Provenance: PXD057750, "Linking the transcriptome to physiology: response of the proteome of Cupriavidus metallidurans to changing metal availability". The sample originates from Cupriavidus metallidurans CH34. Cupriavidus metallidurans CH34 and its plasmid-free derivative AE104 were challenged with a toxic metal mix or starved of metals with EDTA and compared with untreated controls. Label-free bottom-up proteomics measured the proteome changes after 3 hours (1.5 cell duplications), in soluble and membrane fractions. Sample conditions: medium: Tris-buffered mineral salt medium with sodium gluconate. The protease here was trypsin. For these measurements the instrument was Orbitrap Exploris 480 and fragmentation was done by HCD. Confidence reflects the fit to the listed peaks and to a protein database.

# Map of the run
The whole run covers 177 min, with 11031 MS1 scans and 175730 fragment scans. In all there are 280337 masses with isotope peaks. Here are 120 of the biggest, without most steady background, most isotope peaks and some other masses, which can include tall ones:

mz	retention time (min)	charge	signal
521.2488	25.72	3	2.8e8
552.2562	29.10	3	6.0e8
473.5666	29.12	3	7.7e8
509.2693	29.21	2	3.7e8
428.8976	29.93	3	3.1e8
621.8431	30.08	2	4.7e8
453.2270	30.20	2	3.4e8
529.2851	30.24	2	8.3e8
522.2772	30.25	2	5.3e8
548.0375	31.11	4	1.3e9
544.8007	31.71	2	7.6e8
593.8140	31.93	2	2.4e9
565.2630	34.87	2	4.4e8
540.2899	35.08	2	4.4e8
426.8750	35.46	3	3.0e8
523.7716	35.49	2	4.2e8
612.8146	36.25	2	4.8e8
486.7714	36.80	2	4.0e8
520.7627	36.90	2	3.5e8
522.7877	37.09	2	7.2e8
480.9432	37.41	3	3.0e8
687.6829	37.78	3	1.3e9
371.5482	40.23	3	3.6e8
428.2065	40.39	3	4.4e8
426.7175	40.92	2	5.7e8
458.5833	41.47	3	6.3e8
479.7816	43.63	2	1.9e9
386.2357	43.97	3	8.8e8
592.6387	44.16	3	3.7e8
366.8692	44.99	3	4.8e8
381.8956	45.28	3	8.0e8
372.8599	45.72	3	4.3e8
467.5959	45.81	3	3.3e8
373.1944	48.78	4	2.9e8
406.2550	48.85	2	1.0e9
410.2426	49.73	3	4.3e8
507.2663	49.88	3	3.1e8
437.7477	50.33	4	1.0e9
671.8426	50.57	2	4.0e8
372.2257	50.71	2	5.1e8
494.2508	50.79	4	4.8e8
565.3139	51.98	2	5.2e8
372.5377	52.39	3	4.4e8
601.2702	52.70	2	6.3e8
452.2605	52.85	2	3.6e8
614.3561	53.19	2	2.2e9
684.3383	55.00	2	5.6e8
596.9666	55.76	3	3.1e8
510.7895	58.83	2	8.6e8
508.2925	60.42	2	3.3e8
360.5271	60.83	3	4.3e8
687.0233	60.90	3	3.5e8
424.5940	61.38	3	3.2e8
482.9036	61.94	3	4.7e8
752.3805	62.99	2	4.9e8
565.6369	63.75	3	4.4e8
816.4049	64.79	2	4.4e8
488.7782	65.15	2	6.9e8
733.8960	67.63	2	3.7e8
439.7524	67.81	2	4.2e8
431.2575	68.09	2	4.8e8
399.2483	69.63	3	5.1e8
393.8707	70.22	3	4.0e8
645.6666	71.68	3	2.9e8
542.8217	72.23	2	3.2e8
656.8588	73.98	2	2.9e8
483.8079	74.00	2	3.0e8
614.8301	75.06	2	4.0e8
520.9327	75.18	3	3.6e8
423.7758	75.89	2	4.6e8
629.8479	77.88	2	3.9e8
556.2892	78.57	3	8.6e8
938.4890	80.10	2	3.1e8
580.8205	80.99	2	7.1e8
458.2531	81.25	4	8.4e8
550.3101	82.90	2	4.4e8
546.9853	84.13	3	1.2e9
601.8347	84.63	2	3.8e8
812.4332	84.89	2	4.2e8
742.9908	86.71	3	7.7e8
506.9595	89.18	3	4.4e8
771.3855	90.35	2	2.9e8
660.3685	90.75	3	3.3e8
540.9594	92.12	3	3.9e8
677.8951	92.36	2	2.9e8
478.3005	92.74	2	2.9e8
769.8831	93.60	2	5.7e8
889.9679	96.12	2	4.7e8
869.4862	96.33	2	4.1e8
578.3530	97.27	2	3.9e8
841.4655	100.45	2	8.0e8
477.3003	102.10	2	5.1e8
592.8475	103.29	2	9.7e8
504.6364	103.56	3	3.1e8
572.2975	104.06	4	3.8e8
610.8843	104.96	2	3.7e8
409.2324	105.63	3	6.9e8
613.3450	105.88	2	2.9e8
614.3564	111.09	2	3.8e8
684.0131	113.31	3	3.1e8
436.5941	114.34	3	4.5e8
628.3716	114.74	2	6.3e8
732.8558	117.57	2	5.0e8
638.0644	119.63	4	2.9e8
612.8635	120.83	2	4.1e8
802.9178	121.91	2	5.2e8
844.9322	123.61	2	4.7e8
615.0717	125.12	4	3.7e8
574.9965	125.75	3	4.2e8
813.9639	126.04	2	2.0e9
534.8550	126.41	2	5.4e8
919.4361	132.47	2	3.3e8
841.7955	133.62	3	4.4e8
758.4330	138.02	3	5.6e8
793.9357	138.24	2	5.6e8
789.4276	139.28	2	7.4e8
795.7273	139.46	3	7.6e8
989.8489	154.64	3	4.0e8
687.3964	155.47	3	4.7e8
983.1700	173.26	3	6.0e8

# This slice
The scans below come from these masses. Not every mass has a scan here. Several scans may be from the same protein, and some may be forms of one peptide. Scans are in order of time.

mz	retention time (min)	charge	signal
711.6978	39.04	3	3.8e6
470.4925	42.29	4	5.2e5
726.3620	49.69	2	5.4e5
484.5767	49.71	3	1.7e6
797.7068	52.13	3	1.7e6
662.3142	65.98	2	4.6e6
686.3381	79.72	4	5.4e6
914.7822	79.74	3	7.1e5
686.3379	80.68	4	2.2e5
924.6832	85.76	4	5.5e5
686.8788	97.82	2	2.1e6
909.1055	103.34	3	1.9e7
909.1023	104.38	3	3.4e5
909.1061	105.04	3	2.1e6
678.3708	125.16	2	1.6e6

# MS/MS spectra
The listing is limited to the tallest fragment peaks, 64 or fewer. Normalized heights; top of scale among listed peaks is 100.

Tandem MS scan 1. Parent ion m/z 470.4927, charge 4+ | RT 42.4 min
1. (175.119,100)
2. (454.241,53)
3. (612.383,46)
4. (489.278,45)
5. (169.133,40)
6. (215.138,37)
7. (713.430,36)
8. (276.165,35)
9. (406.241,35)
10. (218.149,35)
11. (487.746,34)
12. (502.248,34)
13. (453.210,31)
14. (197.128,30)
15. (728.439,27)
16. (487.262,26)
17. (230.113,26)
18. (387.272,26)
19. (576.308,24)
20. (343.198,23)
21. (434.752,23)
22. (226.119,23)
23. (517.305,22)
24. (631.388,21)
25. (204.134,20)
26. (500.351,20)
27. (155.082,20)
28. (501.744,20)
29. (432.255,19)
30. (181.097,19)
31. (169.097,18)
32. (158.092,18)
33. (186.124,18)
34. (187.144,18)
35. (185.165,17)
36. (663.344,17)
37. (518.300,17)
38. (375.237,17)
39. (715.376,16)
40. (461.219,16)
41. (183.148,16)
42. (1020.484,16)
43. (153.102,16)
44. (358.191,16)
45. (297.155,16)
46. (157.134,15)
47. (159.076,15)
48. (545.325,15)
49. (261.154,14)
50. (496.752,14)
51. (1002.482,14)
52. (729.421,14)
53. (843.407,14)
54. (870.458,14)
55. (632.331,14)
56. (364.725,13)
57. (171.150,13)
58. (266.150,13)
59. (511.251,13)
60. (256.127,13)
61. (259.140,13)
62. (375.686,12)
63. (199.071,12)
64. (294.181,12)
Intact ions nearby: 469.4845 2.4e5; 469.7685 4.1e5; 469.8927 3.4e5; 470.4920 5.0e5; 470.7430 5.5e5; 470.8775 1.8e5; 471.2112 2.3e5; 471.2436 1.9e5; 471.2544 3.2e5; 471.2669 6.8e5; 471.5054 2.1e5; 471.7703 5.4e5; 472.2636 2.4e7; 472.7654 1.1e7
Sequence: EISYHGHPVPVSSGGVTR 99%
Interpreted peaks:
1. (175.119,100) y1
2. (454.241,53) ?
3. (612.383,46) ?
4. (489.278,45) y5
5. (169.133,40) ?
6. (215.138,37) a2
7. (713.430,36) ?
8. (276.165,35) y2
9. (406.241,35) ?
10. (218.149,35) ?
11. (487.746,34) ?
12. (502.248,34) b15^3
13. (453.210,31) ?
14. (197.128,30) ?
15. (728.439,27) ?
16. (487.262,26) ?
17. (230.113,26) ?
18. (387.272,26) ?
19. (576.308,24) y6
20. (343.198,23) ?
21. (434.752,23) ?
22. (226.119,23) ?
23. (517.305,22) ?
24. (631.388,21) ?
25. (204.134,20) ?
26. (500.351,20) ?
27. (155.082,20) ?
28. (501.744,20) b9-H2O^2
29. (432.255,19) y4
30. (181.097,19) ?
31. (169.097,18) ?
32. (158.092,18) y1-NH3
33. (186.124,18) ?
34. (187.144,18) ?
35. (185.165,17) ?
36. (663.344,17) y7
37. (518.300,17) ?
38. (375.237,17) y3
39. (715.376,16) ?
40. (461.219,16) b8^2
41. (183.148,16) ?
42. (1020.484,16) b9
43. (153.102,16) ?
44. (358.191,16) ?
45. (297.155,16) ?
46. (157.134,15) ?
47. (159.076,15) ?
48. (545.325,15) ?
49. (261.154,14) ?
50. (496.752,14) ?
51. (1002.482,14) b9-H2O
52. (729.421,14) ?
53. (843.407,14) ?
54. (870.458,14) ?
55. (632.331,14) ?
56. (364.725,13) ?
57. (171.150,13) ?
58. (266.150,13) ?
59. (511.251,13) ?
60. (256.127,13) ?
61. (259.140,13) y2-NH3
62. (375.686,12) ?
63. (199.071,12) ?
64. (294.181,12) int. PVP

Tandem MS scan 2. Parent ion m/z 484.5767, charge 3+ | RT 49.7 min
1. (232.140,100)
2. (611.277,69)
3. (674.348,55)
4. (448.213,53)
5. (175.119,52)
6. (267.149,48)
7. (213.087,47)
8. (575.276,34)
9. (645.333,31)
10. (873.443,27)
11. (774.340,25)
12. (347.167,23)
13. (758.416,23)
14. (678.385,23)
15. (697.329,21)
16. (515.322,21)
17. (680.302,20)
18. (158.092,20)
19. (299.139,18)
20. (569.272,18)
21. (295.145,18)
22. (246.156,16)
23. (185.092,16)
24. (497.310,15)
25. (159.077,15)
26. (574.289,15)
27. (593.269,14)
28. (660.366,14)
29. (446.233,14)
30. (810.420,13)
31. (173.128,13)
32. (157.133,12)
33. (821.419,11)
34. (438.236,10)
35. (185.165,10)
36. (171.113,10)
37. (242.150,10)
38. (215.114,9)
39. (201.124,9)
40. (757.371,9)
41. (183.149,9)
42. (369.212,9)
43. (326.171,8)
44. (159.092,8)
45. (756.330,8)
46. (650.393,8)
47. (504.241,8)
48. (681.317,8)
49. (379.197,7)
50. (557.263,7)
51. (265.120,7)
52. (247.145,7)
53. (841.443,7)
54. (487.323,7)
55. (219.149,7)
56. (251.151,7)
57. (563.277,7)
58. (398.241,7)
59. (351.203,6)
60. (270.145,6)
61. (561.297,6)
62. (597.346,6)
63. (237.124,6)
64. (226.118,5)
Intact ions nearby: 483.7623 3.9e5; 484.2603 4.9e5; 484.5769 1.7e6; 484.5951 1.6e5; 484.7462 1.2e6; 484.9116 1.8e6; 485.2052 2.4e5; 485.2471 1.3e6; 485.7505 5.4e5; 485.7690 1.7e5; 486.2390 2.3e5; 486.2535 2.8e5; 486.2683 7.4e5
Sequence: KSLSVYYYTDGR 99%
Interpreted peaks:
1. (232.140,100) y2
2. (611.277,69) y5
3. (674.348,55) ?
4. (448.213,53) y4
5. (175.119,52) y1
6. (267.149,48) ?
7. (213.087,47) ?
8. (575.276,34) ?
9. (645.333,31) ?
10. (873.443,27) ?
11. (774.340,25) y6
12. (347.167,23) y3
13. (758.416,23) ?
14. (678.385,23) b6
15. (697.329,21) ?
16. (515.322,21) b5
17. (680.302,20) ?
18. (158.092,20) y1-NH3
19. (299.139,18) ?
20. (569.272,18) ?
21. (295.145,18) ?
22. (246.156,16) ?
23. (185.092,16) ?
24. (497.310,15) b5-H2O
25. (159.077,15) ?
26. (574.289,15) ?
27. (593.269,14) y5-H2O
28. (660.366,14) b6-H2O
29. (446.233,14) ?
30. (810.420,13) ?
31. (173.128,13) ?
32. (157.133,12) ?
33. (821.419,11) ?
34. (438.236,10) ?
35. (185.165,10) ?
36. (171.113,10) ?
37. (242.150,10) ?
38. (215.114,9) y2-NH3
39. (201.124,9) ?
40. (757.371,9) ?
41. (183.149,9) ?
42. (369.212,9) ?
43. (326.171,8) ?
44. (159.092,8) ?
45. (756.330,8) y6-H2O
46. (650.393,8) ?
47. (504.241,8) ?
48. (681.317,8) ?
49. (379.197,7) ?
50. (557.263,7) ?
51. (265.120,7) ?
52. (247.145,7) ?
53. (841.443,7) b7
54. (487.323,7) a5
55. (219.149,7) ?
56. (251.151,7) ?
57. (563.277,7) ?
58. (398.241,7) b4-H2O
59. (351.203,6) ?
60. (270.145,6) ?
61. (561.297,6) ?
62. (597.346,6) ?
63. (237.124,6) ?
64. (226.118,5) ?

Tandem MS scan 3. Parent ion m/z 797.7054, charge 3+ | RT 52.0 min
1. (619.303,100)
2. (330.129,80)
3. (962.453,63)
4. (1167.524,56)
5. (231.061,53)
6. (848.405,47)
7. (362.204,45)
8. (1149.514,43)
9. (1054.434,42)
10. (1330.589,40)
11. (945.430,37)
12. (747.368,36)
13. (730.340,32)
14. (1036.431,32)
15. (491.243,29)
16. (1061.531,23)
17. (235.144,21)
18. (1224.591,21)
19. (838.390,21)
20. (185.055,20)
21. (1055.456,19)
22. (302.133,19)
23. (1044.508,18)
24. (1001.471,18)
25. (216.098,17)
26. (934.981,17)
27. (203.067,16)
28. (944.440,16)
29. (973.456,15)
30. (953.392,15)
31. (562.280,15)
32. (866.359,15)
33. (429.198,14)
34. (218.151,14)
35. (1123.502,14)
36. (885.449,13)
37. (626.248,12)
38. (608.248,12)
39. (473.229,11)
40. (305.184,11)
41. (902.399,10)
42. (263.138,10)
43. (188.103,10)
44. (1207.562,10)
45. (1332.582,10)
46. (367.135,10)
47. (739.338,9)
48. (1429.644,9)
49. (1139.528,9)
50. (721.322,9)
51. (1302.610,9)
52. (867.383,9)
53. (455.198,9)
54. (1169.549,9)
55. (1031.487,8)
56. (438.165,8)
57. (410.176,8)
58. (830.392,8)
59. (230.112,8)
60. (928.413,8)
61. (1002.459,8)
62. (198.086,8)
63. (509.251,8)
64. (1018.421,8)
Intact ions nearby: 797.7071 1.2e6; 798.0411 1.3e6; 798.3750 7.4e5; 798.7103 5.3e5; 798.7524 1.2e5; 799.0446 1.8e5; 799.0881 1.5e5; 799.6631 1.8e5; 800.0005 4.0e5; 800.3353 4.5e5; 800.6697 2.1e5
Sequence: DDVVADNHSTIYVNTQGAEGSAK 99%
Interpreted peaks:
1. (619.303,100) y7
2. (330.129,80) b3
3. (962.453,63) y10
4. (1167.524,56) b11
5. (231.061,53) b2
6. (848.405,47) y9
7. (362.204,45) y4
8. (1149.514,43) b11-H2O
9. (1054.434,42) b10
10. (1330.589,40) b12
11. (945.430,37) y10-NH3
12. (747.368,36) y8
13. (730.340,32) y8-NH3
14. (1036.431,32) b10-H2O
15. (491.243,29) y5
16. (1061.531,23) y11
17. (235.144,21) int. YV-CO
18. (1224.591,21) y12
19. (838.390,21) ?
20. (185.055,20) ?
21. (1055.456,19) ?
22. (302.133,19) a3
23. (1044.508,18) y11-NH3
24. (1001.471,18) ?
25. (216.098,17) int. NT
26. (934.981,17) ?
27. (203.067,16) a2
28. (944.440,16) y10-H2O
29. (973.456,15) y19-NH3^2
30. (953.392,15) b9
31. (562.280,15) y6
32. (866.359,15) b8
33. (429.198,14) b4
34. (218.151,14) y2
35. (1123.502,14) ?
36. (885.449,13) ?
37. (626.248,12) ?
38. (608.248,12) ?
39. (473.229,11) y5-H2O
40. (305.184,11) y3
41. (902.399,10) ?
42. (263.138,10) int. YV
43. (188.103,10) int. NT-CO
44. (1207.562,10) y12-NH3
45. (1332.582,10) ?
46. (367.135,10) int. DNH
47. (739.338,9) ?
48. (1429.644,9) b13
49. (1139.528,9) a11
50. (721.322,9) ?
51. (1302.610,9) ?
52. (867.383,9) ?
53. (455.198,9) ?
54. (1169.549,9) ?
55. (1031.487,8) y20^2
56. (438.165,8) ?
57. (410.176,8) ?
58. (830.392,8) y9-H2O
59. (230.112,8) int. TQ
60. (928.413,8) ?
61. (1002.459,8) ?
62. (198.086,8) int. NT-H2O
63. (509.251,8) ?
64. (1018.421,8) ?

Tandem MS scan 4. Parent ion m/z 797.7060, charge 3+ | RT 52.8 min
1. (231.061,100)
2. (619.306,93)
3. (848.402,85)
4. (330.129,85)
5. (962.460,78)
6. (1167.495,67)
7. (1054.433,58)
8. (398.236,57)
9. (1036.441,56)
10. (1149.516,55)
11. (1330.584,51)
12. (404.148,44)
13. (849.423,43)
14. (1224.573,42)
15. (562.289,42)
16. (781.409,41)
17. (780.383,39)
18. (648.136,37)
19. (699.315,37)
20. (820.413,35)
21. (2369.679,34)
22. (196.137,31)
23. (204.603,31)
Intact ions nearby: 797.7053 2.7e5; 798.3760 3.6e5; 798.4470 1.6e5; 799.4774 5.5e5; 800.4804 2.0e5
The same precursor as scan 3. Recurring here: scan 3's b3, b10, b12, y6, y7, y9, y10 and y12.
Sequence: DDVVADNHSTIYVNTQGAEGSAK 90%
Interpreted peaks:
1. (231.061,100) b2
2. (619.306,93) y7
3. (848.402,85) y9
4. (330.129,85) b3
5. (962.460,78) y10
6. (1167.495,67) ?
7. (1054.433,58) b10
8. (398.236,57) ?
9. (1036.441,56) b10-H2O
10. (1149.516,55) b11-H2O
11. (1330.584,51) b12
12. (404.148,44) ?
13. (849.423,43) ?
14. (1224.573,42) y12
15. (562.289,42) y6
16. (781.409,41) ?
17. (780.383,39) ?
18. (648.136,37) ?
19. (699.315,37) ?
20. (820.413,35) ?
21. (2369.679,34) ?
22. (196.137,31) ?
23. (204.603,31) ?

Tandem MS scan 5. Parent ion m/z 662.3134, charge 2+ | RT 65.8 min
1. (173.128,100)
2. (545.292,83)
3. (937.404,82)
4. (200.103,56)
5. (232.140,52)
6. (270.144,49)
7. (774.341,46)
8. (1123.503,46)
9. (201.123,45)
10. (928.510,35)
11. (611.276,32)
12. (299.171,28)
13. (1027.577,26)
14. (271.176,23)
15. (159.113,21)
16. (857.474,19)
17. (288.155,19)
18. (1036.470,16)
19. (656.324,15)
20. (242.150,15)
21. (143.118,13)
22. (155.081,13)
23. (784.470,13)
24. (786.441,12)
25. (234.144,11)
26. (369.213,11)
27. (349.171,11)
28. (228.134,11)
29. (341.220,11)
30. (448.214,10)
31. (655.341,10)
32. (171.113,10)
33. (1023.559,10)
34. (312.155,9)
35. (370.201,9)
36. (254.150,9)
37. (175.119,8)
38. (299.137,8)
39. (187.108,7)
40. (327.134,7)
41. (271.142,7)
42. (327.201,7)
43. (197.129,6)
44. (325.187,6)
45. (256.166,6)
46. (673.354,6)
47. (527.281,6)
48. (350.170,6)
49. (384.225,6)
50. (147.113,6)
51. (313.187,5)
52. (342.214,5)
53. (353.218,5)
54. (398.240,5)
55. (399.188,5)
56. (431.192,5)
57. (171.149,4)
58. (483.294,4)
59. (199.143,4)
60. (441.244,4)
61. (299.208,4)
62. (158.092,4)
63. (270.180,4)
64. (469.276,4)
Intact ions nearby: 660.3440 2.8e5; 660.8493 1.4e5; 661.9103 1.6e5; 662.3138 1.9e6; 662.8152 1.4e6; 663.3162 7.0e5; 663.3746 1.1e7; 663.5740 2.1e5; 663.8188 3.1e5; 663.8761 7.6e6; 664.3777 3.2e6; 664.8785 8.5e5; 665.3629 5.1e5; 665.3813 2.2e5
Compared with scan 2, the neutral mass is about 128.10 Da lighter. The peaks in common include scan 2's y1, y2, y4, y5 and y6.
Sequence: SLSVYYYTDGR 99%
Interpreted peaks:
1. (173.128,100) a2
2. (545.292,83) ?
3. (937.404,82) y7
4. (200.103,56) ?
5. (232.140,52) y2
6. (270.144,49) b3-H2O
7. (774.341,46) y6
8. (1123.503,46) y9
9. (201.123,45) b2
10. (928.510,35) ?
11. (611.276,32) y5
12. (299.171,28) ?
13. (1027.577,26) ?
14. (271.176,23) ?
15. (159.113,21) int. SV-CO
16. (857.474,19) ?
17. (288.155,19) b3
18. (1036.470,16) y8
19. (656.324,15) ?
20. (242.150,15) ?
21. (143.118,13) ?
22. (155.081,13) ?
23. (784.470,13) ?
24. (786.441,12) ?
25. (234.144,11) ?
26. (369.213,11) b4-H2O
27. (349.171,11) ?
28. (228.134,11) ?
29. (341.220,11) ?
30. (448.214,10) y4
31. (655.341,10) ?
32. (171.113,10) ?
33. (1023.559,10) ?
34. (312.155,9) ?
35. (370.201,9) ?
36. (254.150,9) ?
37. (175.119,8) y1
38. (299.137,8) int. YY-CO
39. (187.108,7) int. SV
40. (327.134,7) int. YY
41. (271.142,7) ?
42. (327.201,7) ?
43. (197.129,6) ?
44. (325.187,6) ?
45. (256.166,6) ?
46. (673.354,6) ?
47. (527.281,6) ?
48. (350.170,6) int. SVY
49. (384.225,6) ?
50. (147.113,6) ?
51. (313.187,5) ?
52. (342.214,5) ?
53. (353.218,5) ?
54. (398.240,5) ?
55. (399.188,5) ?
56. (431.192,5) y4-NH3
57. (171.149,4) ?
58. (483.294,4) ?
59. (199.143,4) ?
60. (441.244,4) ?
61. (299.208,4) ?
62. (158.092,4) y1-NH3
63. (270.180,4) ?
64. (469.276,4) ?

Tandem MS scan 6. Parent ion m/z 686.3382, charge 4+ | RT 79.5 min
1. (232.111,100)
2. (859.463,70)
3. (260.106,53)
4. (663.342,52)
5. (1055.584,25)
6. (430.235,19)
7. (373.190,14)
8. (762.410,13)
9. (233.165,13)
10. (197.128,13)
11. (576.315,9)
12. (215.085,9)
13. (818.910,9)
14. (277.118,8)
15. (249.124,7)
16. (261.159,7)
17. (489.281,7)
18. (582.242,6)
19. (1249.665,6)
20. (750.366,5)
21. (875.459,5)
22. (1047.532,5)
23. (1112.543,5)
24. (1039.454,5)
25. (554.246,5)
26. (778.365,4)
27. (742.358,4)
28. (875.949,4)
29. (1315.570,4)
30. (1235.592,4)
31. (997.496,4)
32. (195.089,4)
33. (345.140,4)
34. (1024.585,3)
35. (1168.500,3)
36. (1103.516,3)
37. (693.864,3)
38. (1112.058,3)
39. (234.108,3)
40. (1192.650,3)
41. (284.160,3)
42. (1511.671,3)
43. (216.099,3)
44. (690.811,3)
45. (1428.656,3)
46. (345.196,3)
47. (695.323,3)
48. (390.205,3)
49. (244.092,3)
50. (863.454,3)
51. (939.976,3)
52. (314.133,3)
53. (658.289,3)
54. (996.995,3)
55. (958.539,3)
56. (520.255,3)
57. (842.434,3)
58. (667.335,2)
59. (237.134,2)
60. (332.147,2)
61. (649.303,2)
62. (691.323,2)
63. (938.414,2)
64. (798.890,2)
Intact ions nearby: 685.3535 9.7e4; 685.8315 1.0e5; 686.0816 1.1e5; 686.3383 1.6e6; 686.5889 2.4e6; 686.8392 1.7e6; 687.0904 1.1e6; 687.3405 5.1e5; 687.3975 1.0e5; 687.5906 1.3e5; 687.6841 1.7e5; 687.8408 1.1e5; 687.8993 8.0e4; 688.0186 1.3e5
Compared with scan 1, the neutral mass is about 863.38 Da heavier. Shared peaks include scan 1's y5, y6 and y7.
Sequence: C(+57.02)VIFETNEISYHGHPVPVSSGGVTR 99%
Interpreted peaks:
1. (232.111,100) a2
2. (859.463,70) y9
3. (260.106,53) b2
4. (663.342,52) y7
5. (1055.584,25) y11
6. (430.235,19) y9^2
7. (373.190,14) b3
8. (762.410,13) y8
9. (233.165,13) int. IF-CO
10. (197.128,13) int. PV
11. (576.315,9) y6
12. (215.085,9) ?
13. (818.910,9) y16^2
14. (277.118,8) int. FE
15. (249.124,7) int. FE-CO
16. (261.159,7) int. IF
17. (489.281,7) y5
18. (582.242,6) ?
19. (1249.665,6) y13
20. (750.366,5) ?
21. (875.459,5) y17^2
22. (1047.532,5) y20^2
23. (1112.543,5) ?
24. (1039.454,5) ?
25. (554.246,5) ?
26. (778.365,4) ?
27. (742.358,4) ?
28. (875.949,4) ?
29. (1315.570,4) ?
30. (1235.592,4) ?
31. (997.496,4) y19^2 isotope
32. (195.089,4) int. HG
33. (345.140,4) int. ETN
34. (1024.585,3) ?
35. (1168.500,3) ?
36. (1103.516,3) y21-NH3^2
37. (693.864,3) y14^2
38. (1112.058,3) y21^2
39. (234.108,3) ?
40. (1192.650,3) y12
41. (284.160,3) int. PVS
42. (1511.671,3) ?
43. (216.099,3) int. TN
44. (690.811,3) ?
45. (1428.656,3) ?
46. (345.196,3) a3
47. (695.323,3) ?
48. (390.205,3) int. IFE
49. (244.092,3) int. NE
50. (863.454,3) ?
51. (939.976,3) y18^2
52. (314.133,3) ?
53. (658.289,3) ?
54. (996.995,3) y19^2
55. (958.539,3) y10
56. (520.255,3) b4
57. (842.434,3) y9-NH3
58. (667.335,2) ?
59. (237.134,2) ?
60. (332.147,2) int. HGH
61. (649.303,2) b5
62. (691.323,2) ?
63. (938.414,2) ?
64. (798.890,2) ?

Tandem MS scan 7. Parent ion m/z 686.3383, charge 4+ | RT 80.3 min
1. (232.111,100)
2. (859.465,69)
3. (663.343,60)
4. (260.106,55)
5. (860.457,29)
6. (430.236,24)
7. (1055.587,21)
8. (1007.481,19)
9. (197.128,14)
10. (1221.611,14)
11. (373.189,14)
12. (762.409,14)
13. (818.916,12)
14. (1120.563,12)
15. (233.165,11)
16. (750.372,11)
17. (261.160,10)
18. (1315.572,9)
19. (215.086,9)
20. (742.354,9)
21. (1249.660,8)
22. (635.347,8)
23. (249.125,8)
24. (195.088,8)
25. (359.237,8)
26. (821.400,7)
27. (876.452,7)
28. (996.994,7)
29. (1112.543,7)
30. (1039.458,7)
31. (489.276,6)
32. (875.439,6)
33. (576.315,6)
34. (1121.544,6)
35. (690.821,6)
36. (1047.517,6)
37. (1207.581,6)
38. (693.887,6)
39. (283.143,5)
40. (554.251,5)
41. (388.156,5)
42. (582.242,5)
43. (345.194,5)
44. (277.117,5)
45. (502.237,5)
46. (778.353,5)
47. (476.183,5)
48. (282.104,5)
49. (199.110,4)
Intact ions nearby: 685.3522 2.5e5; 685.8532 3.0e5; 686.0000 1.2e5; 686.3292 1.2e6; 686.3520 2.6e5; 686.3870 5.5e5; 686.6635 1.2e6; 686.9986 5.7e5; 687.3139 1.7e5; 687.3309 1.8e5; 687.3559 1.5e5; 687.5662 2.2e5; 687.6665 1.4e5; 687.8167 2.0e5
The same precursor as scan 6. Recurring here: that scan's y9, y9^2, y11, y13, y16^2, y17^2, y19^2 and y20^2.
Sequence: C(+57.02)VIFETNEISYHGHPVPVSSGGVTR 99%
Interpreted peaks:
1. (232.111,100) a2
2. (859.465,69) y9
3. (663.343,60) y7
4. (260.106,55) b2
5. (860.457,29) ?
6. (430.236,24) y9^2
7. (1055.587,21) y11
8. (1007.481,19) ?
9. (197.128,14) int. PV
10. (1221.611,14) ?
11. (373.189,14) b3
12. (762.409,14) y8
13. (818.916,12) y16^2
14. (1120.563,12) ?
15. (233.165,11) int. IF-CO
16. (750.372,11) ?
17. (261.160,10) int. IF
18. (1315.572,9) ?
19. (215.086,9) ?
20. (742.354,9) ?
21. (1249.660,8) y13
22. (635.347,8) ?
23. (249.125,8) int. FE-CO
24. (195.088,8) int. HG
25. (359.237,8) ?
26. (821.400,7) ?
27. (876.452,7) ?
28. (996.994,7) y19^2
29. (1112.543,7) ?
30. (1039.458,7) ?
31. (489.276,6) y5
32. (875.439,6) y17^2
33. (576.315,6) y6
34. (1121.544,6) ?
35. (690.821,6) ?
36. (1047.517,6) y20^2
37. (1207.581,6) ?
38. (693.887,6) ?
39. (283.143,5) ?
40. (554.251,5) ?
41. (388.156,5) ?
42. (582.242,5) ?
43. (345.194,5) a3
44. (277.117,5) int. FE
45. (502.237,5) ?
46. (778.353,5) ?
47. (476.183,5) ?
48. (282.104,5) ?
49. (199.110,4) ?

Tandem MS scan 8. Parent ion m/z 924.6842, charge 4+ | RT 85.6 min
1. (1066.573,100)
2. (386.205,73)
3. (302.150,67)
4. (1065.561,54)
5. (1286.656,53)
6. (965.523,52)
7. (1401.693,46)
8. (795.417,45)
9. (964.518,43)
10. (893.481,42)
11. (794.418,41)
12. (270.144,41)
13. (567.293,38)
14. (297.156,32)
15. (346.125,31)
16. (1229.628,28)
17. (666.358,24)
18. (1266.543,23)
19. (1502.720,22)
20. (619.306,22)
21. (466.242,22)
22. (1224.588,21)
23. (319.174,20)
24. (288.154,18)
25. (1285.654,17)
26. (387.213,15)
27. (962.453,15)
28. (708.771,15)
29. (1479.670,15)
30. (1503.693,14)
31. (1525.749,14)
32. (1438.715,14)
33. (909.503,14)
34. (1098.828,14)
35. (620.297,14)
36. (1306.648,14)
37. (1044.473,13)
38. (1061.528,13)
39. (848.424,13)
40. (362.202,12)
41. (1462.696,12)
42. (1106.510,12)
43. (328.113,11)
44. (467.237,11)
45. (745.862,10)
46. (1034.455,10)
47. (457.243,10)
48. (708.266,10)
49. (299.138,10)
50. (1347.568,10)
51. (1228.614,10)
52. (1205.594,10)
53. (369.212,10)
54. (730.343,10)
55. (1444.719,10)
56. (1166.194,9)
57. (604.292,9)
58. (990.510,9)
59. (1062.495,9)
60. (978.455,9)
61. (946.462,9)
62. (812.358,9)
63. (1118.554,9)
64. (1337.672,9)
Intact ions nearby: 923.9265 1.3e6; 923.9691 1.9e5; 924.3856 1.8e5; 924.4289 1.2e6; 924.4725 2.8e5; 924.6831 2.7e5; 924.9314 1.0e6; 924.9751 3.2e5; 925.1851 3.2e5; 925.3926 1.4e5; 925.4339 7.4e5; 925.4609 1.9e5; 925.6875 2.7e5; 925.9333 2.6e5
Compared with scan 4, the neutral mass is about 1304.61 Da heavier. Recurring here: that scan's y7, y10 and y12.
Sequence: SLSVYYYTDGRDDVVADNHSTIYVNTQGAEGSAK 90%
Interpreted peaks:
1. (1066.573,100) ?
2. (386.205,73) ?
3. (302.150,67) ?
4. (1065.561,54) ?
5. (1286.656,53) ?
6. (965.523,52) ?
7. (1401.693,46) ?
8. (795.417,45) ?
9. (964.518,43) ?
10. (893.481,42) ?
11. (794.418,41) ?
12. (270.144,41) b3-H2O
13. (567.293,38) ?
14. (297.156,32) ?
15. (346.125,31) ?
16. (1229.628,28) ?
17. (666.358,24) ?
18. (1266.543,23) ?
19. (1502.720,22) ?
20. (619.306,22) y7
21. (466.242,22) ?
22. (1224.588,21) y12
23. (319.174,20) ?
24. (288.154,18) b3
25. (1285.654,17) ?
26. (387.213,15) ?
27. (962.453,15) y10
28. (708.771,15) ?
29. (1479.670,15) ?
30. (1503.693,14) ?
31. (1525.749,14) y15
32. (1438.715,14) y14
33. (909.503,14) ?
34. (1098.828,14) ?
35. (620.297,14) ?
36. (1306.648,14) ?
37. (1044.473,13) ?
38. (1061.528,13) y11
39. (848.424,13) y9
40. (362.202,12) y4
41. (1462.696,12) ?
42. (1106.510,12) ?
43. (328.113,11) ?
44. (467.237,11) ?
45. (745.862,10) ?
46. (1034.455,10) ?
47. (457.243,10) ?
48. (708.266,10) ?
49. (299.138,10) ?
50. (1347.568,10) ?
51. (1228.614,10) ?
52. (1205.594,10) ?
53. (369.212,10) b4-H2O
54. (730.343,10) y8-NH3
55. (1444.719,10) ?
56. (1166.194,9) ?
57. (604.292,9) y12-NH3^2
58. (990.510,9) ?
59. (1062.495,9) ?
60. (978.455,9) ?
61. (946.462,9) y18^2
62. (812.358,9) ?
63. (1118.554,9) ?
64. (1337.672,9) y13

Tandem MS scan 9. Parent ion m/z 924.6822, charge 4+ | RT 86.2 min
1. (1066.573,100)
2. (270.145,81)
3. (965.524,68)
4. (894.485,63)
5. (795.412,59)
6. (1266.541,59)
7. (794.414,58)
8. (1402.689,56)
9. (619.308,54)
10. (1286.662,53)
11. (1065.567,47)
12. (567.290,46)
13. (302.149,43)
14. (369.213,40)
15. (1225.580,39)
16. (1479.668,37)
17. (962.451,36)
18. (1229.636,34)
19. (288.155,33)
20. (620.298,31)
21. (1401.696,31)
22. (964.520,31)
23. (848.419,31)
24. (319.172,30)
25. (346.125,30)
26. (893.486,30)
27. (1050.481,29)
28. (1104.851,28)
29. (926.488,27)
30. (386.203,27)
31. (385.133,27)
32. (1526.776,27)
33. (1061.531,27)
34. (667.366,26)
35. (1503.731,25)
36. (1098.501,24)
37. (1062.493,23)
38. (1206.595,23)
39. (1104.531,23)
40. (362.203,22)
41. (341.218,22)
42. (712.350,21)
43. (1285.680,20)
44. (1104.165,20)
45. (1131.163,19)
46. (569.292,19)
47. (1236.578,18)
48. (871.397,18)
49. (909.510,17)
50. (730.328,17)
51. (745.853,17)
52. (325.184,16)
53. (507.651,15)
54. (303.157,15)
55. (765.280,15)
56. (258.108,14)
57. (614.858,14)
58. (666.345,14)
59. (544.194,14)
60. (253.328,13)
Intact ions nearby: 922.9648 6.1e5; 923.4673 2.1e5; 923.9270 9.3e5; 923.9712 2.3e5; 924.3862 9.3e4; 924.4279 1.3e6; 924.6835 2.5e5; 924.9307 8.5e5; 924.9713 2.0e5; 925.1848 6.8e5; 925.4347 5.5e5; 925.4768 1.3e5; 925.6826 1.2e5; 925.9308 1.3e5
The same precursor as scan 8. Recurring here: that scan's b3, y4, y7, y9, y10 and y11.
Sequence: SLSVYYYTDGRDDVVADNHSTIYVNTQGAEGSAK 60%
Interpreted peaks:
1. (1066.573,100) ?
2. (270.145,81) b3-H2O
3. (965.524,68) ?
4. (894.485,63) ?
5. (795.412,59) ?
6. (1266.541,59) ?
7. (794.414,58) ?
8. (1402.689,56) ?
9. (619.308,54) y7
10. (1286.662,53) ?
11. (1065.567,47) ?
12. (567.290,46) ?
13. (302.149,43) ?
14. (369.213,40) b4-H2O
15. (1225.580,39) ?
16. (1479.668,37) ?
17. (962.451,36) y10
18. (1229.636,34) ?
19. (288.155,33) b3
20. (620.298,31) ?
21. (1401.696,31) ?
22. (964.520,31) ?
23. (848.419,31) y9
24. (319.172,30) ?
25. (346.125,30) ?
26. (893.486,30) ?
27. (1050.481,29) ?
28. (1104.851,28) ?
29. (926.488,27) ?
30. (386.203,27) ?
31. (385.133,27) ?
32. (1526.776,27) ?
33. (1061.531,27) y11
34. (667.366,26) ?
35. (1503.731,25) ?
36. (1098.501,24) ?
37. (1062.493,23) ?
38. (1206.595,23) y12-H2O
39. (1104.531,23) ?
40. (362.203,22) y4
41. (341.218,22) ?
42. (712.350,21) ?
43. (1285.680,20) ?
44. (1104.165,20) ?
45. (1131.163,19) b31^3
46. (569.292,19) ?
47. (1236.578,18) b22^2
48. (871.397,18) ?
49. (909.510,17) ?
50. (730.328,17) y8-NH3
51. (745.853,17) ?
52. (325.184,16) ?
53. (507.651,15) ?
54. (303.157,15) ?
55. (765.280,15) ?
56. (258.108,14) int. GAE
57. (614.858,14) ?
58. (666.345,14) ?
59. (544.194,14) ?
60. (253.328,13) ?

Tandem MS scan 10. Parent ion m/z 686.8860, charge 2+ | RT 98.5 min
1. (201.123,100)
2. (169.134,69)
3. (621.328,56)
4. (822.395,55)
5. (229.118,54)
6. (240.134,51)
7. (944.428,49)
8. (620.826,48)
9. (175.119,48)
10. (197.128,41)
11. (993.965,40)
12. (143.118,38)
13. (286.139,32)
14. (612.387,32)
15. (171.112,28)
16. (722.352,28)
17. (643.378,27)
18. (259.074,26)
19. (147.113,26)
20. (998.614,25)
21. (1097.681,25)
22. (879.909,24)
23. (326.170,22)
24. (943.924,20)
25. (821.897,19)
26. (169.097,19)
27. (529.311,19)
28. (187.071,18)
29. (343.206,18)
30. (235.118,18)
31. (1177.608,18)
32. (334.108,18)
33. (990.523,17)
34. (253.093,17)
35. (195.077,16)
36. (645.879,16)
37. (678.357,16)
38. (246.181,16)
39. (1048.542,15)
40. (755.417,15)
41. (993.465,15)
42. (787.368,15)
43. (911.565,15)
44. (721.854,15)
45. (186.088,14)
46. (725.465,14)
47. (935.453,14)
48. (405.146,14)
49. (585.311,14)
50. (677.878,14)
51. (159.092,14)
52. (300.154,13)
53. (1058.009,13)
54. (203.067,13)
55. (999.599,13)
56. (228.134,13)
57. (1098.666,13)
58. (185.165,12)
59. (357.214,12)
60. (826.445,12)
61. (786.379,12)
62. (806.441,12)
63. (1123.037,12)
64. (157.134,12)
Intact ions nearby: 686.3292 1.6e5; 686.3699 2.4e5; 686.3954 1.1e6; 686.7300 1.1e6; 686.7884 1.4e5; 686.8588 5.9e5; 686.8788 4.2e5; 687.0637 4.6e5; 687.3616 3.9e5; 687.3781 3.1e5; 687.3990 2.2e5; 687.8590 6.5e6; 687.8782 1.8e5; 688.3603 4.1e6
Sequence: QM(+15.99)VSSVLPLLNR 90%
Interpreted peaks:
1. (201.123,100) ?
2. (169.134,69) ?
3. (621.328,56) ?
4. (822.395,55) ?
5. (229.118,54) ?
6. (240.134,51) ?
7. (944.428,49) ?
8. (620.826,48) ?
9. (175.119,48) y1
10. (197.128,41) ?
11. (993.965,40) ?
12. (143.118,38) ?
13. (286.139,32) ?
14. (612.387,32) y5
15. (171.112,28) ?
16. (722.352,28) ?
17. (643.378,27) ?
18. (259.074,26) b2-NH3
19. (147.113,26) ?
20. (998.614,25) y9
21. (1097.681,25) y10
22. (879.909,24) ?
23. (326.170,22) ?
24. (943.924,20) ?
25. (821.897,19) ?
26. (169.097,19) ?
27. (529.311,19) ?
28. (187.071,18) ?
29. (343.206,18) ?
30. (235.118,18) ?
31. (1177.608,18) ?
32. (334.108,18) ?
33. (990.523,17) ?
34. (253.093,17) ?
35. (195.077,16) ?
36. (645.879,16) ?
37. (678.357,16) ?
38. (246.181,16) ?
39. (1048.542,15) ?
40. (755.417,15) ?
41. (993.465,15) ?
42. (787.368,15) ?
43. (911.565,15) y8
44. (721.854,15) ?
45. (186.088,14) ?
46. (725.465,14) y6
47. (935.453,14) ?
48. (405.146,14) ?
49. (585.311,14) ?
50. (677.878,14) prec-H2O^2
51. (159.092,14) ?
52. (300.154,13) ?
53. (1058.009,13) ?
54. (203.067,13) ?
55. (999.599,13) ?
56. (228.134,13) ?
57. (1098.666,13) ?
58. (185.165,12) ?
59. (357.214,12) ?
60. (826.445,12) ?
61. (786.379,12) ?
62. (806.441,12) ?
63. (1123.037,12) ?
64. (157.134,12) ?

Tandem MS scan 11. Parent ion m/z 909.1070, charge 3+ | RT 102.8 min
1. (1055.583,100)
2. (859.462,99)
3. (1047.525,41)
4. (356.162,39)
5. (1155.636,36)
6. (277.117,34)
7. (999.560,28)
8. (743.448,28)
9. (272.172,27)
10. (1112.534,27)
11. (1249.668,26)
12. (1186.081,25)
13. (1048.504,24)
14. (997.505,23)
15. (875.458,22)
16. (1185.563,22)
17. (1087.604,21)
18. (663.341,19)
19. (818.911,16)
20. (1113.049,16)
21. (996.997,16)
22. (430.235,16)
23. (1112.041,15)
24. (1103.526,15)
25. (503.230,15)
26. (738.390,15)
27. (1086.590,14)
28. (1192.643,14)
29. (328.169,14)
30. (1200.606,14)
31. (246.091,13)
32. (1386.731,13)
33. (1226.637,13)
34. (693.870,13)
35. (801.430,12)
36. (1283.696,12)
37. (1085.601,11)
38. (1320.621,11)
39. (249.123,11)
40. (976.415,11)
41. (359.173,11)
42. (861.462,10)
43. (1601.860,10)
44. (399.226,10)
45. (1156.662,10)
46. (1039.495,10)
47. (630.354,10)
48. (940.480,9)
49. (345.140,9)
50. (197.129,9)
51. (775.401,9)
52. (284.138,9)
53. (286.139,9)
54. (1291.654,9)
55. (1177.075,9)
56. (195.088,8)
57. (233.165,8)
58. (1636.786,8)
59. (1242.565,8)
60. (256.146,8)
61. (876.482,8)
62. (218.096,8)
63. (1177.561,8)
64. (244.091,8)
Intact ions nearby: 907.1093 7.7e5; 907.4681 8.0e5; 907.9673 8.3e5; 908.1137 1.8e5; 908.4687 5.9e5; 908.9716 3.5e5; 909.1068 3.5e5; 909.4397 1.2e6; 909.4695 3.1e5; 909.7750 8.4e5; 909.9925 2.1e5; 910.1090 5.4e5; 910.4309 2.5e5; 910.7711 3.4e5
Sequence: unassigned

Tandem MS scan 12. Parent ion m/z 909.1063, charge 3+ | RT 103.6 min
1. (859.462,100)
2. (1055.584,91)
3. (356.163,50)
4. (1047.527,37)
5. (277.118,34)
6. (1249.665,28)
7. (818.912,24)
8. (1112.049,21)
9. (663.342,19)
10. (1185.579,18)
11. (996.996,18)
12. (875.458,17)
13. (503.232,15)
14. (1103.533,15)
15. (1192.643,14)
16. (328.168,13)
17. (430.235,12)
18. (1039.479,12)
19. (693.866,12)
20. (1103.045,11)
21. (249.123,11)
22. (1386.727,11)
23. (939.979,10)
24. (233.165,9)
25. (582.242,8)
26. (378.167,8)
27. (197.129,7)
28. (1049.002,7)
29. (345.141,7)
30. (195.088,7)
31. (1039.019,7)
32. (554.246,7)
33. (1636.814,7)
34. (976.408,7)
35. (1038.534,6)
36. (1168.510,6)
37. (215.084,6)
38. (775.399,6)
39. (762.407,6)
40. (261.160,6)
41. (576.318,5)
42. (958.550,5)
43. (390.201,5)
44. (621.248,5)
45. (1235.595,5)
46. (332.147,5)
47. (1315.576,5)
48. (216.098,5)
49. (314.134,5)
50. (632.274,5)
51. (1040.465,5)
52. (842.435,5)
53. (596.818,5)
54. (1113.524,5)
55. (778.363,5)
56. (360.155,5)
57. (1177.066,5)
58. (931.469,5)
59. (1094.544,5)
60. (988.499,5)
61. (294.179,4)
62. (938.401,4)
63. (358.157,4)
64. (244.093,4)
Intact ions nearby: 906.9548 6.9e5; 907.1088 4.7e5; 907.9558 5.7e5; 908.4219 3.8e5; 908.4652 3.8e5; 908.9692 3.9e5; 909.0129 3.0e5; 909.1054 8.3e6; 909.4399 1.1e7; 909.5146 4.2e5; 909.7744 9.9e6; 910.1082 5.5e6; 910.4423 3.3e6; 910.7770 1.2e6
Against scan 6, this peptide measures about 17.03 Da lighter. Recurring here: scan 6's y13, y14^2, y16^2, y17^2, y18^2, y19^2, y20^2 and y21^2. Shifted by that mass: that scan's b3 to 356.163, b4 to 503.232, b5 to 632.274.
Sequence: C(+39.99)VIFETNEISYHGHPVPVSSGGVTR 70%
Interpreted peaks:
1. (859.462,100) y9
2. (1055.584,91) y11
3. (356.163,50) b3
4. (1047.527,37) y20^2
5. (277.118,34) int. FE
6. (1249.665,28) y13
7. (818.912,24) y16^2
8. (1112.049,21) y21^2
9. (663.342,19) y7
10. (1185.579,18) y22^2
11. (996.996,18) y19^2
12. (875.458,17) y17^2
13. (503.232,15) b4
14. (1103.533,15) y21-NH3^2
15. (1192.643,14) y12
16. (328.168,13) a3
17. (430.235,12) y9^2
18. (1039.479,12) ?
19. (693.866,12) y14^2
20. (1103.045,11) y21-H2O^2
21. (249.123,11) int. FE-CO
22. (1386.727,11) y14
23. (939.979,10) y18^2
24. (233.165,9) int. IF-CO
25. (582.242,8) ?
26. (378.167,8) int. FET
27. (197.129,7) int. PV
28. (1049.002,7) ?
29. (345.141,7) int. ETN
30. (195.088,7) int. HG
31. (1039.019,7) ?
32. (554.246,7) ?
33. (1636.814,7) y16
34. (976.408,7) b8
35. (1038.534,6) ?
36. (1168.510,6) ?
37. (215.084,6) a2
38. (775.399,6) y15^2
39. (762.407,6) y8
40. (261.160,6) int. IF
41. (576.318,5) ?
42. (958.550,5) ?
43. (390.201,5) int. IFE
44. (621.248,5) ?
45. (1235.595,5) ?
46. (332.147,5) int. HGH
47. (1315.576,5) ?
48. (216.098,5) int. TN
49. (314.134,5) ?
50. (632.274,5) b5
51. (1040.465,5) ?
52. (842.435,5) y9-NH3
53. (596.818,5) y12^2
54. (1113.524,5) ?
55. (778.363,5) ?
56. (360.155,5) int. FET-H2O
57. (1177.066,5) y22-NH3^2
58. (931.469,5) y18-NH3^2
59. (1094.544,5) ?
60. (988.499,5) ?
61. (294.179,4) int. PVP
62. (938.401,4) ?
63. (358.157,4) ?
64. (244.093,4) int. NE

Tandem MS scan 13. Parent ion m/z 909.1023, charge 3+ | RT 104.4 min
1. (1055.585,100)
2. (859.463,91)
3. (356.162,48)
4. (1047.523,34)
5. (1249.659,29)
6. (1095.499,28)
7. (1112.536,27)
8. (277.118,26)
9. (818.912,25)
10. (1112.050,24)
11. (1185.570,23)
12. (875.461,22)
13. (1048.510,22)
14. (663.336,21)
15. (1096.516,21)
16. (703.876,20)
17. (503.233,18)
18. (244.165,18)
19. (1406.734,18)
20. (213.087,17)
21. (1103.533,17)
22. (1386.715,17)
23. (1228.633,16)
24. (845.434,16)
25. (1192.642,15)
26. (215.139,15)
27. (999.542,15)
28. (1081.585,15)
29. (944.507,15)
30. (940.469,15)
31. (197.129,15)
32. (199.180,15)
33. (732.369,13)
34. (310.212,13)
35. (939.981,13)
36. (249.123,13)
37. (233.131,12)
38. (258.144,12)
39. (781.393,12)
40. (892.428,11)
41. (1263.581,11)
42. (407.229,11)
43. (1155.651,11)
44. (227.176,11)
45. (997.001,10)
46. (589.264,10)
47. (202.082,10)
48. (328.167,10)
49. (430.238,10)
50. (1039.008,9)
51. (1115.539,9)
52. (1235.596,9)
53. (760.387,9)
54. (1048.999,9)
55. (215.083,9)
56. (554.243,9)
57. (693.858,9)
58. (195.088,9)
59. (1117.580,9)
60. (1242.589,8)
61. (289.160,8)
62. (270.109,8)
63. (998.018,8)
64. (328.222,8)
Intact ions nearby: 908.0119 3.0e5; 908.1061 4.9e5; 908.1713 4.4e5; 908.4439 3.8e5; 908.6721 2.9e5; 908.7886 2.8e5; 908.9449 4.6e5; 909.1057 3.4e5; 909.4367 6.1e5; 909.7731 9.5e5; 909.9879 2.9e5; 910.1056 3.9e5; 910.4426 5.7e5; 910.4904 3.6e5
Sequence: unknown

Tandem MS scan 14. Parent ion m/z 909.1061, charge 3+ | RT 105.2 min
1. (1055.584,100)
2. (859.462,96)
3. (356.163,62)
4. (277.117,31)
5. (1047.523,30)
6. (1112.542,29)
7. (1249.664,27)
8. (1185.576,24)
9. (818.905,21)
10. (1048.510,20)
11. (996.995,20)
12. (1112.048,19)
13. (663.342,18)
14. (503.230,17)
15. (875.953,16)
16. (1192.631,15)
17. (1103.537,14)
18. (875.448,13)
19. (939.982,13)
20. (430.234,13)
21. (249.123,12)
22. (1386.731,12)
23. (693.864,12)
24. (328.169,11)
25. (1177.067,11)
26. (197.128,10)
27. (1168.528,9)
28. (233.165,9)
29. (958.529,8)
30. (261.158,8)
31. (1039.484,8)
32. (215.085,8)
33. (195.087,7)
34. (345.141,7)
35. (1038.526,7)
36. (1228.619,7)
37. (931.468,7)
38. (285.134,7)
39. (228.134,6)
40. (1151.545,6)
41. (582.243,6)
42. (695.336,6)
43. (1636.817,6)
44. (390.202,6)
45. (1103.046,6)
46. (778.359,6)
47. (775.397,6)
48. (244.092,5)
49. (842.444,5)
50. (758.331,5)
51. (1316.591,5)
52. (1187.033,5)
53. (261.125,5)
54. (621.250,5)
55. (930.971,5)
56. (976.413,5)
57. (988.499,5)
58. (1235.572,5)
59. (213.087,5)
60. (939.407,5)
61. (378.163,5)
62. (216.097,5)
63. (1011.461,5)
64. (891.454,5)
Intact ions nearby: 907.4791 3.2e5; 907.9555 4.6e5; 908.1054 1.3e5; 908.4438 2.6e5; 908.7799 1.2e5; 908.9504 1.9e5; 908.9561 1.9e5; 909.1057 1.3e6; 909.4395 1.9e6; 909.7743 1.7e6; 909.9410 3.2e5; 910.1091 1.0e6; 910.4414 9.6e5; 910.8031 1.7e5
Compared with scan 6, this peptide measures about 17.03 Da lighter. The peaks in common include scan 6's y13, y14^2, y16^2, y17^2, y18^2, y19^2, y20^2 and y21^2. Shifted by that mass: that scan's b3 to 356.163, b4 to 503.230.
Sequence: C(+39.99)VIFETNEISYHGHPVPVSSGGVTR 70%
Interpreted peaks:
1. (1055.584,100) y11
2. (859.462,96) y9
3. (356.163,62) b3
4. (277.117,31) int. FE
5. (1047.523,30) y20^2
6. (1112.542,29) y21^2 isotope
7. (1249.664,27) y13
8. (1185.576,24) y22^2
9. (818.905,21) y16^2
10. (1048.510,20) ?
11. (996.995,20) y19^2
12. (1112.048,19) y21^2
13. (663.342,18) y7
14. (503.230,17) b4
15. (875.953,16) y17^2 isotope
16. (1192.631,15) y12
17. (1103.537,14) y21-NH3^2
18. (875.448,13) y17^2
19. (939.982,13) y18^2
20. (430.234,13) y9^2
21. (249.123,12) int. FE-CO
22. (1386.731,12) y14
23. (693.864,12) y14^2
24. (328.169,11) a3
25. (1177.067,11) y22-NH3^2
26. (197.128,10) int. PV
27. (1168.528,9) ?
28. (233.165,9) int. IF-CO
29. (958.529,8) y10
30. (261.158,8) int. IF
31. (1039.484,8) ?
32. (215.085,8) a2
33. (195.087,7) int. HG
34. (345.141,7) int. ETN
35. (1038.526,7) y20-H2O^2
36. (1228.619,7) ?
37. (931.468,7) y18-NH3^2
38. (285.134,7) ?
39. (228.134,6) ?
40. (1151.545,6) ?
41. (582.243,6) ?
42. (695.336,6) ?
43. (1636.817,6) y16
44. (390.202,6) int. IFE
45. (1103.046,6) y21-H2O^2
46. (778.359,6) ?
47. (775.397,6) y15^2
48. (244.092,5) int. NE
49. (842.444,5) y9-NH3
50. (758.331,5) b13-H2O^2
51. (1316.591,5) ?
52. (1187.033,5) ?
53. (261.125,5) ?
54. (621.250,5) ?
55. (930.971,5) y18-H2O^2
56. (976.413,5) b8
57. (988.499,5) ?
58. (1235.572,5) ?
59. (213.087,5) ?
60. (939.407,5) ?
61. (378.163,5) int. FET
62. (216.097,5) int. TN
63. (1011.461,5) ?
64. (891.454,5) ?

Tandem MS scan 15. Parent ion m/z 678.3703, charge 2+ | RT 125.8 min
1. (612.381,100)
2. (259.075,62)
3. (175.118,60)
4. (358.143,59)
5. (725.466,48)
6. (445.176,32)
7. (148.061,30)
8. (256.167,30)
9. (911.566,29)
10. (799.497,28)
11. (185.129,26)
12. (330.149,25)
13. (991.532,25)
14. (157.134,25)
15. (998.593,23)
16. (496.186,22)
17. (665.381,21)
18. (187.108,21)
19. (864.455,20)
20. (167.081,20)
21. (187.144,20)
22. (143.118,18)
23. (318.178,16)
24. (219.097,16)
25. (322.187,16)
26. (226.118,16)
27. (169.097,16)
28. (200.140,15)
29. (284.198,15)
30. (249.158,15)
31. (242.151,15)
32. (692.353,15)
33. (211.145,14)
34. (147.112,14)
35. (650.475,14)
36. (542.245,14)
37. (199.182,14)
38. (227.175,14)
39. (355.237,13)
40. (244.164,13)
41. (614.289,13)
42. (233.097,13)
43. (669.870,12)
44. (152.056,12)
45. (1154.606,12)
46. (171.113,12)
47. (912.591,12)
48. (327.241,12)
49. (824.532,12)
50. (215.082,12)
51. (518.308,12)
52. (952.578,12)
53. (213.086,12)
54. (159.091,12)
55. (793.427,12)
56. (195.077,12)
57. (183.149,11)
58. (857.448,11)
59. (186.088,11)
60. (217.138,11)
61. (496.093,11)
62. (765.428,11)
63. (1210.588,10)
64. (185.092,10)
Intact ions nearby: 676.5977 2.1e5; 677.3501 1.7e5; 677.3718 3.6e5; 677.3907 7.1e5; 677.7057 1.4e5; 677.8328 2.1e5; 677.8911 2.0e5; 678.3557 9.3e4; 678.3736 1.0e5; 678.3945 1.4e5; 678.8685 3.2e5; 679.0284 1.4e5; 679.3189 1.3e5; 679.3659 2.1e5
Against scan 10, this peptide measures about 17.03 Da lighter. The peaks in common include that scan's y1, y5, y6, y8 and y9.
Sequence: (-17.03)-QM(+15.99)VSSVLPLLNR 99%
Interpreted peaks:
1. (612.381,100) y5
2. (259.075,62) b2
3. (175.118,60) y1
4. (358.143,59) b3
5. (725.466,48) y6
6. (445.176,32) b4
7. (148.061,30) ?
8. (256.167,30) ?
9. (911.566,29) y8
10. (799.497,28) ?
11. (185.129,26) ?
12. (330.149,25) a3
13. (991.532,25) ?
14. (157.134,25) ?
15. (998.593,23) y9
16. (496.186,22) ?
17. (665.381,21) ?
18. (187.108,21) ?
19. (864.455,20) ?
20. (167.081,20) ?
21. (187.144,20) ?
22. (143.118,18) ?
23. (318.178,16) ?
24. (219.097,16) ?
25. (322.187,16) ?
26. (226.118,16) ?
27. (169.097,16) ?
28. (200.140,15) ?
29. (284.198,15) ?
30. (249.158,15) ?
31. (242.151,15) ?
32. (692.353,15) ?
33. (211.145,14) ?
34. (147.112,14) ?
35. (650.475,14) ?
36. (542.245,14) ?
37. (199.182,14) ?
38. (227.175,14) ?
39. (355.237,13) ?
40. (244.164,13) ?
41. (614.289,13) ?
42. (233.097,13) ?
43. (669.870,12) ?
44. (152.056,12) ?
45. (1154.606,12) ?
46. (171.113,12) ?
47. (912.591,12) ?
48. (327.241,12) ?
49. (824.532,12) y7
50. (215.082,12) ?
51. (518.308,12) ?
52. (952.578,12) ?
53. (213.086,12) ?
54. (159.091,12) ?
55. (793.427,12) ?
56. (195.077,12) b2-CH4SO
57. (183.149,11) ?
58. (857.448,11) ?
59. (186.088,11) ?
60. (217.138,11) ?
61. (496.093,11) ?
62. (765.428,11) ?
63. (1210.588,10) ?
64. (185.092,10) ?

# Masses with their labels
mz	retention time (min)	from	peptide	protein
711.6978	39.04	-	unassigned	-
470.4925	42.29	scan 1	EISYHGHPVPVSSGGVTR	Prolyl 4-hydroxylase alpha subunit Fe(2+) 2OG dioxygenase domain-containing protein (Q1LKA2)
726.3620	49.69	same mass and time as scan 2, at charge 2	KSLSVYYYTDGR	Prolyl 4-hydroxylase alpha subunit Fe(2+) 2OG dioxygenase domain-containing protein (Q1LKA2)
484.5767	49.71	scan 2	KSLSVYYYTDGR	Prolyl 4-hydroxylase alpha subunit Fe(2+) 2OG dioxygenase domain-containing protein (Q1LKA2)
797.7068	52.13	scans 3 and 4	DDVVADNHSTIYVNTQGAEGSAK	Prolyl 4-hydroxylase alpha subunit Fe(2+) 2OG dioxygenase domain-containing protein (Q1LKA2)
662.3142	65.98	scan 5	SLSVYYYTDGR	Prolyl 4-hydroxylase alpha subunit Fe(2+) 2OG dioxygenase domain-containing protein (Q1LKA2)
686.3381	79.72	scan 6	C(+57.02)VIFETNEISYHGHPVPVSSGGVTR	Prolyl 4-hydroxylase alpha subunit Fe(2+) 2OG dioxygenase domain-containing protein (Q1LKA2)
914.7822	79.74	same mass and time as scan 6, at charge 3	C(+57.02)VIFETNEISYHGHPVPVSSGGVTR	Prolyl 4-hydroxylase alpha subunit Fe(2+) 2OG dioxygenase domain-containing protein (Q1LKA2)
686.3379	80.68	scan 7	C(+57.02)VIFETNEISYHGHPVPVSSGGVTR	Prolyl 4-hydroxylase alpha subunit Fe(2+) 2OG dioxygenase domain-containing protein (Q1LKA2)
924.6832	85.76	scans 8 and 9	SLSVYYYTDGRDDVVADNHSTIYVNTQGAEGSAK	Prolyl 4-hydroxylase alpha subunit Fe(2+) 2OG dioxygenase domain-containing protein (Q1LKA2)
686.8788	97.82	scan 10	QM(+15.99)VSSVLPLLNR	Prolyl 4-hydroxylase alpha subunit Fe(2+) 2OG dioxygenase domain-containing protein (Q1LKA2)
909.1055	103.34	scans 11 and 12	C(+39.99)VIFETNEISYHGHPVPVSSGGVTR (uncertain)	Prolyl 4-hydroxylase alpha subunit Fe(2+) 2OG dioxygenase domain-containing protein (Q1LKA2), if the peptide is right
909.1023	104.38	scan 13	unassigned	-
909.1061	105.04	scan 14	C(+39.99)VIFETNEISYHGHPVPVSSGGVTR (uncertain)	Prolyl 4-hydroxylase alpha subunit Fe(2+) 2OG dioxygenase domain-containing protein (Q1LKA2), if the peptide is right
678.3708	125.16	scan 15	(-17.03)-QM(+15.99)VSSVLPLLNR	Prolyl 4-hydroxylase alpha subunit Fe(2+) 2OG dioxygenase domain-containing protein (Q1LKA2)

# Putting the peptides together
- Scans 1, 2, 3, 4, 5, 6, 7, 8, 10 and 15: 7 peptides of Prolyl 4-hydroxylase alpha subunit Fe(2+) 2OG dioxygenase domain-containing protein (Rmet_2547, Q1LKA2). These scans cover residues 183-254 of its 277 residues. Scans 9, 12 and 14 may belong here too.